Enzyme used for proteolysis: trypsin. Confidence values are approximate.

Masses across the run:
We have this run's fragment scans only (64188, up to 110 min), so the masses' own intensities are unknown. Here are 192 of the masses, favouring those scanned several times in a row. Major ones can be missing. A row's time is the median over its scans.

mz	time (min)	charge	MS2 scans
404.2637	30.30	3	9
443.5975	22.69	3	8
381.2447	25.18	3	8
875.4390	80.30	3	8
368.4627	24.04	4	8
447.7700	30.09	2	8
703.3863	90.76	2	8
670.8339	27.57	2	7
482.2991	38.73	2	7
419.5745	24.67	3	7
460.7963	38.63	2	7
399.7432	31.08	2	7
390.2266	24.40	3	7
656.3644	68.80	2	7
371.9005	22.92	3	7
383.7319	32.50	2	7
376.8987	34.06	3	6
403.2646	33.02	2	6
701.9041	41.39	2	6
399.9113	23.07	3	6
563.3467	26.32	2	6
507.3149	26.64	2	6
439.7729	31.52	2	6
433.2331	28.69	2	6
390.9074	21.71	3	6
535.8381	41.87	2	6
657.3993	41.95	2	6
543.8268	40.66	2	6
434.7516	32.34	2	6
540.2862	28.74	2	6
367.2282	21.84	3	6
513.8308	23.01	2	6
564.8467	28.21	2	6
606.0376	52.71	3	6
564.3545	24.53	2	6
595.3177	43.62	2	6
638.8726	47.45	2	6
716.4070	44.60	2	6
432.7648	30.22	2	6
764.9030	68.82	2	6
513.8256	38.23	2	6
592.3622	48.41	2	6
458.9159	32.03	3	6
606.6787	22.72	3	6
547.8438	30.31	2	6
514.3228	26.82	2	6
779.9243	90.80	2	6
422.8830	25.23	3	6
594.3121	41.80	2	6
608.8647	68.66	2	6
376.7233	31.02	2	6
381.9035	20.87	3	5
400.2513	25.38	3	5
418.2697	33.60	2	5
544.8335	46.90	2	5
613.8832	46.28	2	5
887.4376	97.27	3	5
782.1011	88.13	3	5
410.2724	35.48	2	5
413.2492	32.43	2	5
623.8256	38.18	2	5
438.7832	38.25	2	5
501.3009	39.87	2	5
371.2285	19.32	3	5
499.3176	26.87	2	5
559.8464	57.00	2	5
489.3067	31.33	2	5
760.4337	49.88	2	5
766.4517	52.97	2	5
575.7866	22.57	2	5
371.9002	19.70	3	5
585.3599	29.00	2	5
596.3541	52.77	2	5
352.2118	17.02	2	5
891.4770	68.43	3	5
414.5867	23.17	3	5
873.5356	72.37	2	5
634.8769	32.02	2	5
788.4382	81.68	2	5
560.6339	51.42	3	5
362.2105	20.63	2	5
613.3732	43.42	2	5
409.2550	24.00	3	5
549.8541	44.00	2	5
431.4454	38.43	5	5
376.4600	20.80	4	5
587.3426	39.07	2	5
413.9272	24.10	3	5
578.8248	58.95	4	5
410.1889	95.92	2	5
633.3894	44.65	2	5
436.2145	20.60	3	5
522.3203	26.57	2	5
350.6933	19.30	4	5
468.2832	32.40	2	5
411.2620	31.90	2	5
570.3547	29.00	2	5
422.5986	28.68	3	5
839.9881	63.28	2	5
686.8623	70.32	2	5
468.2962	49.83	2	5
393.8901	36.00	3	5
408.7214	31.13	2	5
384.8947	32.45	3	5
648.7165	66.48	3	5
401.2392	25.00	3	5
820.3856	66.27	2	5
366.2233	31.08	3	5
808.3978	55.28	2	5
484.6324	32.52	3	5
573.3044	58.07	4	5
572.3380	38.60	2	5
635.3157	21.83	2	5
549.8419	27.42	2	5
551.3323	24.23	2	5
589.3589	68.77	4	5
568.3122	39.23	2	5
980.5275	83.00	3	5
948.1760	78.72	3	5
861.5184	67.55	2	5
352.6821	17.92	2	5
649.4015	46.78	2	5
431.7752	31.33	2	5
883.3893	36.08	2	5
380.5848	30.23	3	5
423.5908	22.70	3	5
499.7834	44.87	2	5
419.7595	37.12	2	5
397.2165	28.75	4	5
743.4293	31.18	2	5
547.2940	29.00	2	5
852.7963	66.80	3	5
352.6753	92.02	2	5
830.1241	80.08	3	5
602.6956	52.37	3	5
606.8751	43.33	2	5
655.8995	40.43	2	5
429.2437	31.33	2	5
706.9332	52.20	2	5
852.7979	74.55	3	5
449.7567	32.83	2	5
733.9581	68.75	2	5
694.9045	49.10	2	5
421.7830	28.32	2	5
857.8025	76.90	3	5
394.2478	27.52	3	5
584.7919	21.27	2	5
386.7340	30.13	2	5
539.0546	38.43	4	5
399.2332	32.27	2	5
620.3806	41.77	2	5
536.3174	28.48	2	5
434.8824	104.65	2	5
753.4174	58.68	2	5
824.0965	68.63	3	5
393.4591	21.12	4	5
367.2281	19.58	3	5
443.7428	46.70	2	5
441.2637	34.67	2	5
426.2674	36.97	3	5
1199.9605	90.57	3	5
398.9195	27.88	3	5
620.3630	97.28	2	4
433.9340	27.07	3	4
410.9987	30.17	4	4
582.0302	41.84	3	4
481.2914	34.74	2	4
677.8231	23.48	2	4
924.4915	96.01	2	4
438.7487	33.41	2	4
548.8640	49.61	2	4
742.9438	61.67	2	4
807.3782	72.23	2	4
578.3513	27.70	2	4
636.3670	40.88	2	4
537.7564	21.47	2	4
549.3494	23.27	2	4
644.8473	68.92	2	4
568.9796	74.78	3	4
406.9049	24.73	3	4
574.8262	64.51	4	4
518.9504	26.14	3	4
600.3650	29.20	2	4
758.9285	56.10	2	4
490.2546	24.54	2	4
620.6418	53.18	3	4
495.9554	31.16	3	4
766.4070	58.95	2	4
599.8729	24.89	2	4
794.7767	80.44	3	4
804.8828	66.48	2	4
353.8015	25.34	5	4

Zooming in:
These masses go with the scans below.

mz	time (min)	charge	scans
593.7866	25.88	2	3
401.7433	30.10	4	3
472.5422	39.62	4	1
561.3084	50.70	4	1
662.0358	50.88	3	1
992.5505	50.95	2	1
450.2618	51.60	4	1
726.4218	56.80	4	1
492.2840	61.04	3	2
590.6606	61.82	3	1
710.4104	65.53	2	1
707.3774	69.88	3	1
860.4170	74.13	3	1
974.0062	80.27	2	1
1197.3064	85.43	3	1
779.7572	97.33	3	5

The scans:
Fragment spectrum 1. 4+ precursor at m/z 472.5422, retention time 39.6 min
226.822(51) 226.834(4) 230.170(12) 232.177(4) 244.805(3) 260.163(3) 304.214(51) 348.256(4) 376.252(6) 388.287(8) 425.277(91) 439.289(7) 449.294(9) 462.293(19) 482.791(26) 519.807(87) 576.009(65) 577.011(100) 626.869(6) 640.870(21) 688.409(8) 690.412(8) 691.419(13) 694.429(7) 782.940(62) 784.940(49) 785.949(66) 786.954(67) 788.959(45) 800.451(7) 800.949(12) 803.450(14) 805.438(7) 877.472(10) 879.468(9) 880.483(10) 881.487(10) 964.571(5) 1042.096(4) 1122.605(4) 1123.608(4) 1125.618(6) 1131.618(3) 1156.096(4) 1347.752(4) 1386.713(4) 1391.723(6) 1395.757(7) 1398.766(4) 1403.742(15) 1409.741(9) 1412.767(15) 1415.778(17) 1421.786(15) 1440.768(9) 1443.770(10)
What each peak is: {"304.214": "y2++", "425.277": "y4++", "964.571": "y5", "482.791": "y5++", "376.252": "b1", "462.293": "b3++", "519.807": "b4++", "640.870": "b6++", "348.256": "a1"}
Candidate: [TMTpro]-AK[TMTpro]DDIEK[TMTpro]R
Probability: 70%
Could also be: [TMTpro]-AK[TMTpro]DDLEK[TMTpro]R (prob. 20%)

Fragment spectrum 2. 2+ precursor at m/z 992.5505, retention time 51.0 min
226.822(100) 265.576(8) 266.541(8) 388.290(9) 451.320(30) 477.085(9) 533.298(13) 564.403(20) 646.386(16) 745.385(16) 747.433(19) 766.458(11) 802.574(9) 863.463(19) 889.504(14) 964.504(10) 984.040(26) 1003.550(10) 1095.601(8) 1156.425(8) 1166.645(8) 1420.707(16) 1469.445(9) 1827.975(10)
What each peak is: {"451.320": "y1", "564.403": "y2", "766.458": "y4", "1095.601": "y7", "1166.645": "y8", "533.298": "b2", "646.386": "b3", "747.433": "b4", "889.504": "b6", "1003.550": "b7", "1420.707": "b11", "984.040": "precursor-NH3++"}
Candidate: [TMTpro]-NNLTAANNTSDLK[TMTpro]
Probability: 99%
Could also be: none

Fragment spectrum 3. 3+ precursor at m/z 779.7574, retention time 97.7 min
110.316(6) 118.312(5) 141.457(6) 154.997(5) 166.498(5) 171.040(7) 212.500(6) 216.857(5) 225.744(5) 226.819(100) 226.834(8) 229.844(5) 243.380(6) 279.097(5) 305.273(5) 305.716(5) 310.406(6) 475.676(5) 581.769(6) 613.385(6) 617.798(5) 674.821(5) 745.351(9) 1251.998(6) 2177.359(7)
What each peak is: no assignments
Candidate: unknown

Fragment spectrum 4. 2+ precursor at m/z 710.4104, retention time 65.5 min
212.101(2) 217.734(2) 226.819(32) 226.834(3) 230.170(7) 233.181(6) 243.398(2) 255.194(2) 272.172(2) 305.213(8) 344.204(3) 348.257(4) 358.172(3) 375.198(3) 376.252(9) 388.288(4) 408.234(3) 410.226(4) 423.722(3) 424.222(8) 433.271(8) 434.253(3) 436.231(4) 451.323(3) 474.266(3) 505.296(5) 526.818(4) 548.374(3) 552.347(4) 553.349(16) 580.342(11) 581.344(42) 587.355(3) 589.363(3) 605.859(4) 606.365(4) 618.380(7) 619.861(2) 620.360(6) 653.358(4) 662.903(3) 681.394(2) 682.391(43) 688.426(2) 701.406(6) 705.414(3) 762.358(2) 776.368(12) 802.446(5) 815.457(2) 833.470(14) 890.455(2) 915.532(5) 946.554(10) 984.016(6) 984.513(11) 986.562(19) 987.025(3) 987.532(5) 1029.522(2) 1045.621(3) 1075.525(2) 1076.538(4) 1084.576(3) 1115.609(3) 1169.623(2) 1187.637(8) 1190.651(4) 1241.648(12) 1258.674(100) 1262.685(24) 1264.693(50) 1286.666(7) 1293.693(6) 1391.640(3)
What each peak is: {"375.198": "y3", "474.266": "y4", "587.355": "y5", "802.446": "y7", "915.532": "y8", "986.562": "y9", "434.253": "b1", "505.296": "b2", "618.380": "b3", "705.414": "b4", "833.470": "b5", "946.554": "b6", "1045.621": "b7", "358.172": "y3-NH3", "815.457": "b5-H2O", "701.406": "precursor-H2O++", "305.213": "tag ion"}
Candidate: [TMTpro]-EALSQLVAER
Probability: 90%
Could also be: none

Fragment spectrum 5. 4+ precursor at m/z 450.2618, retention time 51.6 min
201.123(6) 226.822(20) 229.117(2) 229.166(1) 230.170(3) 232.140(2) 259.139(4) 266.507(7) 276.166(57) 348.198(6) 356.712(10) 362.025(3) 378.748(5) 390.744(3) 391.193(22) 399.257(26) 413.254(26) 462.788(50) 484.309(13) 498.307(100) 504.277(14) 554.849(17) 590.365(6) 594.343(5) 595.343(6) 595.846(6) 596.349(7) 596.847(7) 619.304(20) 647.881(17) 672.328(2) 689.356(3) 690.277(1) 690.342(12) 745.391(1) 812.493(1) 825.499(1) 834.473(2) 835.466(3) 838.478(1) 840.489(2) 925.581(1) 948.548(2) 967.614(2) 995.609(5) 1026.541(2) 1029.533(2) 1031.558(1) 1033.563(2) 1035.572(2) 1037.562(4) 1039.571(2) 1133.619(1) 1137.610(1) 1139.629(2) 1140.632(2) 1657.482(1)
What each peak is: {"276.166": "y2", "391.193": "y3", "504.277": "y4", "619.304": "y5", "690.342": "y6", "356.712": "b3++", "825.499": "b4", "413.254": "b4++", "462.788": "b5++", "995.609": "b6", "498.307": "b6++", "554.849": "b7++", "590.365": "b8++", "647.881": "b9++", "259.139": "y2-NH3", "672.328": "y6-H2O", "348.198": "b3-NH3++", "967.614": "a6", "201.123": "internal DI-CO", "229.117": "internal DI"}
Candidate: [TMTpro]-RHNIVAIADIDTR
Probability: 99%
Could also be: none

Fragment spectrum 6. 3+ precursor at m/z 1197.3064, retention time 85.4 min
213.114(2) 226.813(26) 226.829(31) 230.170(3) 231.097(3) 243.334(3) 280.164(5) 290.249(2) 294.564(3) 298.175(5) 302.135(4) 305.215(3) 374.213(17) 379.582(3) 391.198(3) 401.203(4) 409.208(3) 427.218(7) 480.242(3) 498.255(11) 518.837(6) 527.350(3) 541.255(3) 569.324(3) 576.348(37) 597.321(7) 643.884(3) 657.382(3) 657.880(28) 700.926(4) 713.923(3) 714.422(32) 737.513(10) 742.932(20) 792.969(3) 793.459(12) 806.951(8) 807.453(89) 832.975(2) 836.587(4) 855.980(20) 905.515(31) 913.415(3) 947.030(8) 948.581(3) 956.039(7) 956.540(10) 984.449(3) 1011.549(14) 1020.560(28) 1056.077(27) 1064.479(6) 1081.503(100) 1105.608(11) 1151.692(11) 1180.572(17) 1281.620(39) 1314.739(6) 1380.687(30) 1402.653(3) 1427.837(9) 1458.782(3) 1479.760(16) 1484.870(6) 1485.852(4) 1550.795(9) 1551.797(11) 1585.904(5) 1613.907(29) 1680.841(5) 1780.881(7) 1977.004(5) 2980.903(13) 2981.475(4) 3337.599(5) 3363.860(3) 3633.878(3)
What each peak is: {"374.213": "y3", "913.415": "y7", "984.449": "y8", "1081.503": "y9", "541.255": "y9++", "1180.572": "y10", "1281.620": "y11", "1380.687": "y12", "1479.760": "y13", "1550.795": "y14", "1780.881": "y16", "1977.004": "y18", "737.513": "b1", "836.587": "b2", "518.837": "b4++", "1151.692": "b5", "576.348": "b5++", "657.880": "b6++", "1427.837": "b7", "714.422": "b7++", "1484.870": "b8", "742.932": "b8++", "1613.907": "b9", "807.453": "b9++", "855.980": "b10++", "905.515": "b11++", "956.039": "b12++", "1020.560": "b13++", "1056.077": "b14++", "1105.608": "b15++", "1064.479": "y9-NH3", "947.030": "b12-H2O++", "1011.549": "b13-H2O++", "1585.904": "a9", "231.097": "internal TE", "280.164": "internal PVT-H2O", "298.175": "internal PVT", "302.135": "internal TEA", "401.203": "internal VTEA", "427.218": "internal EPVT", "498.255": "internal PVTEA", "597.321": "internal PVTEAV", "305.215": "tag ion", "956.540": "b12++ M+1", "1551.797": "y14 M+1"}
Candidate: [TMTpro]-K[TMTpro]VAEDYLGEPVTEAVVTVPAYFNDAQR
Probability: 99%
Could also be: none

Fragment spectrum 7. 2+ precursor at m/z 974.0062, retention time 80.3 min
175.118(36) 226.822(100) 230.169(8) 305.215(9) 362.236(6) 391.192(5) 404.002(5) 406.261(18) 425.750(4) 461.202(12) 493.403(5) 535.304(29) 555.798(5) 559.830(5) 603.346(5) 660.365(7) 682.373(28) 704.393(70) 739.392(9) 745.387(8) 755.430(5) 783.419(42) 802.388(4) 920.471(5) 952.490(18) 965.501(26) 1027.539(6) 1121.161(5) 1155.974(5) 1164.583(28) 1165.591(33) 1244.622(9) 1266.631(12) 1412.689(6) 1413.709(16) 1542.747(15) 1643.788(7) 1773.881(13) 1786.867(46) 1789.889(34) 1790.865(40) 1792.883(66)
What each peak is: {"175.118": "y1", "391.192": "y3", "603.346": "y5", "704.393": "y6", "920.471": "y8", "1164.583": "y10", "1412.689": "y12", "406.261": "b1", "535.304": "b2", "682.373": "b3", "783.419": "b4", "1027.539": "b6", "802.388": "y7-NH3", "965.501": "precursor-NH3++", "461.202": "internal PFTD", "305.215": "tag ion", "1165.591": "y10 M+1"}
Candidate: [TMTpro]-TEFTPFTDTLVTDR
Probability: 99%
Could also be: none

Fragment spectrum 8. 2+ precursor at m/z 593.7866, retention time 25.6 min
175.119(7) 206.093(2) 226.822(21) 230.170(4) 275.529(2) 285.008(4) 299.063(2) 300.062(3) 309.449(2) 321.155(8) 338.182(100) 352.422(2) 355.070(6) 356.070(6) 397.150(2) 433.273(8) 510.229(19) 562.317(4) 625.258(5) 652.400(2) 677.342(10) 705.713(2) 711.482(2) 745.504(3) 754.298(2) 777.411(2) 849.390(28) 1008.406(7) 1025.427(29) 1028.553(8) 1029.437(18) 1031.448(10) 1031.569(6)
What each peak is: {"175.119": "y1", "338.182": "y2", "510.229": "y4", "625.258": "y5", "754.298": "y6", "433.273": "b1", "562.317": "b2", "677.342": "b3", "849.390": "b5", "321.155": "y2-NH3"}
Candidate: [TMTpro]-QEDGDYR
Probability: 98%
Could also be: none

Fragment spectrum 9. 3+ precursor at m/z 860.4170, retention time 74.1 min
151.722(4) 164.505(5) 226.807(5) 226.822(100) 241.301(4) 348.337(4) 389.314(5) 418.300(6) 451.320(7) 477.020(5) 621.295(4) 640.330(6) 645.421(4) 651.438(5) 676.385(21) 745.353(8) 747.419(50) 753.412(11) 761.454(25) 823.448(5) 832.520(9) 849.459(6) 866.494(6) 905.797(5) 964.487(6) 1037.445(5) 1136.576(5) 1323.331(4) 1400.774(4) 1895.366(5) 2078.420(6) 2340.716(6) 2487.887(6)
What each peak is: no assignments
Candidate: no reliable match

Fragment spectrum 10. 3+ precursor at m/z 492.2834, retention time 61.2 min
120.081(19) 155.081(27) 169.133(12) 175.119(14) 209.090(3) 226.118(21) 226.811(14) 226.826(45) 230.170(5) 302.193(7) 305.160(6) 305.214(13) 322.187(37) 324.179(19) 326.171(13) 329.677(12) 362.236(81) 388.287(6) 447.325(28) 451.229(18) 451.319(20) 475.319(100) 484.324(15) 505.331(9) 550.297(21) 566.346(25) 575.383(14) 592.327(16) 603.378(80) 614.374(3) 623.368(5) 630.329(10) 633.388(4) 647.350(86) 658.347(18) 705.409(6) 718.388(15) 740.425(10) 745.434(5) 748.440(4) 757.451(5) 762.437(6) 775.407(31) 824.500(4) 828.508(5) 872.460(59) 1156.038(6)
What each peak is: {"175.119": "y1", "322.187": "y2", "451.229": "y3", "226.118": "y3++", "550.297": "y4", "647.350": "y5", "324.179": "y5++", "718.388": "y6", "775.407": "y7", "872.460": "y8", "362.236": "b1", "475.319": "b2", "603.378": "b3", "757.451": "b5", "305.160": "y2-NH3", "630.329": "y5-NH3", "740.425": "b5-NH3", "447.325": "a2", "575.383": "a3", "155.081": "internal PG", "326.171": "internal PVE", "120.081": "immonium F", "305.214": "tag ion"}
Candidate: [TMTpro]-GLQPGAPVEFR
Probability: 99%
Could also be: none

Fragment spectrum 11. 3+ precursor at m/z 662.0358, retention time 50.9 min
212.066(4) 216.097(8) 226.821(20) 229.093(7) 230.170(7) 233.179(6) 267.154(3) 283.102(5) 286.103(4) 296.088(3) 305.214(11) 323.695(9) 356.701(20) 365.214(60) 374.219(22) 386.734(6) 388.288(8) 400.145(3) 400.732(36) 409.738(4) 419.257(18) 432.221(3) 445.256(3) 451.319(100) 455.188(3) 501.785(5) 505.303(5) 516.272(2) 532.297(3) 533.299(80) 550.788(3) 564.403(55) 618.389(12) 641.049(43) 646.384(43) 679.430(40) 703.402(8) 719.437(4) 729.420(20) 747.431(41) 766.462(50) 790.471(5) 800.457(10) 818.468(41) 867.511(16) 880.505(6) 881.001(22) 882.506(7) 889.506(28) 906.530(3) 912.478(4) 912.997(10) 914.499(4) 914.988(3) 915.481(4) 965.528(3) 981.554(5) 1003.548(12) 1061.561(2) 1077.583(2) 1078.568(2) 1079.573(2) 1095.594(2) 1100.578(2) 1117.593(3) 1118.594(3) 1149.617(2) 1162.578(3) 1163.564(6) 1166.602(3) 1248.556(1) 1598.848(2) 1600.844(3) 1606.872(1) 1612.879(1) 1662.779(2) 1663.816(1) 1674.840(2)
Same neutral mass as scan 2, at another charge and at about the same time. Shared peaks include scan 2's b3, b4, b6, b7, y1, y2, y4 and y7.
What each peak is: {"451.319": "y1", "564.403": "y2", "679.430": "y3", "766.462": "y4", "867.511": "y5", "981.554": "y6", "1095.594": "y7", "419.257": "b1", "533.299": "b2", "646.384": "b3", "747.431": "b4", "818.468": "b5", "889.506": "b6", "1003.548": "b7", "1117.593": "b8", "1077.583": "y7-H2O", "1078.568": "y7-NH3", "516.272": "b2-NH3", "729.420": "b4-H2O", "800.457": "b5-H2O", "505.303": "a2", "618.389": "a3", "719.437": "a4", "790.471": "a5", "216.097": "internal NT", "229.093": "internal NN", "305.214": "tag ion", "1079.573": "y7-NH3 M+1", "1118.594": "b8 M+1"}
Candidate: [TMTpro]-NNLTAANNTSDLK[TMTpro]
Probability: 99%
Could also be: none

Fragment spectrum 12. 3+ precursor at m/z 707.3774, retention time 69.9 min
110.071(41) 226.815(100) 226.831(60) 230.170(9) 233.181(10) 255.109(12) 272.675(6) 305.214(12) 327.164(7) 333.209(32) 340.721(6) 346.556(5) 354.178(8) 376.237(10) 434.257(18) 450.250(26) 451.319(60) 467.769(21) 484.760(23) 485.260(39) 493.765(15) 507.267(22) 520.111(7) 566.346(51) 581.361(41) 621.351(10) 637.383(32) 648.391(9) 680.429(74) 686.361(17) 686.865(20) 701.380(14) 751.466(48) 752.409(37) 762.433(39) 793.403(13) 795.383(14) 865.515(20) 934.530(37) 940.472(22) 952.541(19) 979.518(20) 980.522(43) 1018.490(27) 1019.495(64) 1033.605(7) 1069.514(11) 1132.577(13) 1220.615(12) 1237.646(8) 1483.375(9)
What each peak is: {"451.319": "y1", "566.346": "y2", "637.383": "y3", "752.409": "y4", "940.472": "y6", "1069.514": "y7", "581.361": "b2", "680.429": "b3", "751.466": "b4", "865.515": "b5", "952.541": "b6", "934.530": "b6-H2O", "1033.605": "b7-H2O", "701.380": "precursor-H2O+++", "305.214": "tag ion"}
Candidate: [TMTpro]-YLVANSVEGMDADK[TMTpro]
Probability: 99%
Could also be: none
Likely co-fragmented peptide: [TMTpro]-ELTNHSLPEIGDAFGGR (3+), giving y5 507.267, b3 648.391, b4 762.433, y10 1018.490

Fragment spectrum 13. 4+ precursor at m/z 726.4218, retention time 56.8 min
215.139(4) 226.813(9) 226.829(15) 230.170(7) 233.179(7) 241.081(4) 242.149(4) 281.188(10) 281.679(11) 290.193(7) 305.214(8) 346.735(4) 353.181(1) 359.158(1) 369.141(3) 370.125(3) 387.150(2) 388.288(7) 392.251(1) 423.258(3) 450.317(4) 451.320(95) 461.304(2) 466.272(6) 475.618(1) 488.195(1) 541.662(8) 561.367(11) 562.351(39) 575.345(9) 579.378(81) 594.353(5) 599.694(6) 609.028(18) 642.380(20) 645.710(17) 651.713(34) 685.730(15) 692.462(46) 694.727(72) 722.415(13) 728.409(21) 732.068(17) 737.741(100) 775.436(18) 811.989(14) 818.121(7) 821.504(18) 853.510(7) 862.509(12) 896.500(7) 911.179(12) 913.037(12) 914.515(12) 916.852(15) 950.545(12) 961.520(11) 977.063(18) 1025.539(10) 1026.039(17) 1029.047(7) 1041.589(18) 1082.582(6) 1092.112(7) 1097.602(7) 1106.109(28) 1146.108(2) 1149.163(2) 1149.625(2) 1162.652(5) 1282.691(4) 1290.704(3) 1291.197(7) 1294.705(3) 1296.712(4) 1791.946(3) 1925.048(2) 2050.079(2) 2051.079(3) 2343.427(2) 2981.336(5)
What each peak is: {"451.320": "y1", "579.378": "y2", "290.193": "y2++", "692.462": "y3", "346.735": "y3++", "821.504": "y4", "950.545": "y5", "392.251": "b1", "423.258": "b6+++", "466.272": "b7+++", "811.989": "b9++", "541.662": "b9+++", "862.509": "b10++", "575.345": "b10+++", "913.037": "b11++", "609.028": "b11+++", "977.063": "b12++", "651.713": "b12+++", "1041.589": "b13++", "694.727": "b13+++", "1106.109": "b14++", "737.741": "b14+++", "1162.652": "b15++", "775.436": "b15+++", "818.121": "b16+++", "561.367": "y2-H2O", "562.351": "y2-NH3", "281.679": "y2-NH3++", "853.510": "b10-H2O++", "1097.602": "b14-NH3++", "215.139": "internal LT", "242.149": "internal LQ", "359.158": "internal TQE", "369.141": "internal QEE-H2O", "387.150": "internal QEE", "488.195": "internal TQEE", "305.214": "tag ion"}
Candidate: [TMTpro]-SGTRK[TMTpro]EELLTTQEELQK[TMTpro]
Probability: 99%
Could also be: none

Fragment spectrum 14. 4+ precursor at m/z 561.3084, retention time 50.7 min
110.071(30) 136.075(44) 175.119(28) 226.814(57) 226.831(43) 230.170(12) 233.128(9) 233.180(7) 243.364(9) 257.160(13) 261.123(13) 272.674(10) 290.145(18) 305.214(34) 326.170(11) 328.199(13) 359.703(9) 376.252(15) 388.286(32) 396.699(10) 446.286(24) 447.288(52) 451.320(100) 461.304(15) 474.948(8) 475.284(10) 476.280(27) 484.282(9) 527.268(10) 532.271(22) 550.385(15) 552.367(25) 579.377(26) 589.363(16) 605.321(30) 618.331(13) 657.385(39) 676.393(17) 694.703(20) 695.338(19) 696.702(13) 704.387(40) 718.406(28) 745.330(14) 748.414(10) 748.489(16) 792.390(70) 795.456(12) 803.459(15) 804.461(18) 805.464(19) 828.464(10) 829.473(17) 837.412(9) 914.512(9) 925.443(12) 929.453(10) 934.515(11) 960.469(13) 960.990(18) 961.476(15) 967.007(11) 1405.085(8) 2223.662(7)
What each peak is: {"175.119": "y1", "290.145": "y2", "532.271": "y4", "695.338": "y5", "792.390": "y6", "396.699": "y6++", "929.453": "y7", "476.280": "b2", "589.363": "b3", "718.406": "b4", "657.385": "b6++", "484.282": "b7+++", "110.071": "immonium H", "136.075": "immonium Y", "305.214": "tag ion"}
Candidate: [TMTpro]-GNLEYK[TMTpro]HPYLEDR
Probability: 99%
Could also be: none

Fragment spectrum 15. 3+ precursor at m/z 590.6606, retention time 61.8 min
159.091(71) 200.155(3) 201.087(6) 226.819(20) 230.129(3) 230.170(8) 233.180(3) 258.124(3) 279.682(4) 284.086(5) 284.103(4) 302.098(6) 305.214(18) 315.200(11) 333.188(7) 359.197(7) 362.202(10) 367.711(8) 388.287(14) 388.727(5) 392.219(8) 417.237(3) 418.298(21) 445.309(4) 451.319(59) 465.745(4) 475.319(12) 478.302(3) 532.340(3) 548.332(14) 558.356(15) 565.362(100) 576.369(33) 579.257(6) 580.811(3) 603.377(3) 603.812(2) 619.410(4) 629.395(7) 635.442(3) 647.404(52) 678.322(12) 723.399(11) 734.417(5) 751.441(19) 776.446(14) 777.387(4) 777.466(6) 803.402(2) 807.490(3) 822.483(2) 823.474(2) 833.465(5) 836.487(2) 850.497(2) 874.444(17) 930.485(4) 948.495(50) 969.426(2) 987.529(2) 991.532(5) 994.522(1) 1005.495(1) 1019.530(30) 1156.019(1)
What each peak is: {"451.319": "y1", "565.362": "y2", "751.441": "y3", "822.483": "y4", "994.522": "y6", "418.298": "b1", "475.319": "b2", "576.369": "b3", "647.404": "b4", "776.446": "b5", "833.465": "b6", "948.495": "b7", "1019.530": "b8", "548.332": "y2-NH3", "734.417": "y3-NH3", "367.711": "y3-NH3++", "558.356": "b3-H2O", "629.395": "b4-H2O", "930.485": "b7-H2O", "619.410": "a4", "991.532": "a8", "201.087": "internal AE", "230.129": "internal AW-CO", "258.124": "internal AW", "284.086": "internal EGD-H2O", "302.098": "internal EGD", "159.091": "immonium W", "305.214": "tag ion"}
Candidate: [TMTpro]-LGTAEGDAWNK[TMTpro]
Probability: 99%
Could also be: none

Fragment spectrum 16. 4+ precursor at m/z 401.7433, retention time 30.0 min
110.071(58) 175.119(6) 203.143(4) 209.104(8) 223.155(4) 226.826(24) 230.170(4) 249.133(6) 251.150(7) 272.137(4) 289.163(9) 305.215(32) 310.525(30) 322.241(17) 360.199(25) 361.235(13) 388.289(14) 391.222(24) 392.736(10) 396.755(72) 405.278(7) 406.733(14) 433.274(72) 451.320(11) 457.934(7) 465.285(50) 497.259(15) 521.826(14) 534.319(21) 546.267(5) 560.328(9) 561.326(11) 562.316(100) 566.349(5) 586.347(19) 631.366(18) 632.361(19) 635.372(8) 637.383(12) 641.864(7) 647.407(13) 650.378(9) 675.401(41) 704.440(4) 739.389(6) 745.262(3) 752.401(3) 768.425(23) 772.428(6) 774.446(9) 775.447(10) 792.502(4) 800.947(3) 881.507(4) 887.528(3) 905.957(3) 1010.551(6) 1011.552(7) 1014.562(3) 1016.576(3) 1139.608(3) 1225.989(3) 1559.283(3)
What each peak is: {"451.320": "y1", "203.143": "y2+++", "361.235": "y4++", "792.502": "y5", "396.755": "y5++", "465.285": "y6++", "310.525": "y6+++", "521.826": "y7++", "586.347": "y8++", "433.274": "b1", "562.316": "b2", "675.401": "b3", "406.733": "b4++", "704.440": "y4-NH3", "405.278": "a1", "534.319": "a2", "647.407": "a3", "209.104": "internal HA", "223.155": "internal LH-CO", "251.150": "internal LH", "110.071": "immonium H", "305.215": "tag ion"}
Candidate: [TMTpro]-QELHAGGRK[TMTpro]
Probability: 99%
Could also be: none

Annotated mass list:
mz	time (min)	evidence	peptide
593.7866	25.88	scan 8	[TMTpro]-QEDGDYR
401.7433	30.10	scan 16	[TMTpro]-QELHAGGRK[TMTpro]
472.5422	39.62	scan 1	[TMTpro]-AK[TMTpro]DDIEK[TMTpro]R (I or L uncertain)
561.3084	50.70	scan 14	[TMTpro]-GNLEYK[TMTpro]HPYLEDR
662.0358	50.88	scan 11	[TMTpro]-NNLTAANNTSDLK[TMTpro]
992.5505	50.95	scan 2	[TMTpro]-NNLTAANNTSDLK[TMTpro]
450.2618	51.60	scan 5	[TMTpro]-RHNIVAIADIDTR
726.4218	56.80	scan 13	[TMTpro]-SGTRK[TMTpro]EELLTTQEELQK[TMTpro]
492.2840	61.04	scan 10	[TMTpro]-GLQPGAPVEFR
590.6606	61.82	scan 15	[TMTpro]-LGTAEGDAWNK[TMTpro]
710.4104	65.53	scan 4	[TMTpro]-EALSQLVAER
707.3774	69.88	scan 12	[TMTpro]-YLVANSVEGMDADK[TMTpro]
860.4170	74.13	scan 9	unknown
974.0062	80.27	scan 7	[TMTpro]-TEFTPFTDTLVTDR
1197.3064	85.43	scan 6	[TMTpro]-K[TMTpro]VAEDYLGEPVTEAVVTVPAYFNDAQR
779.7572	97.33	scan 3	unknown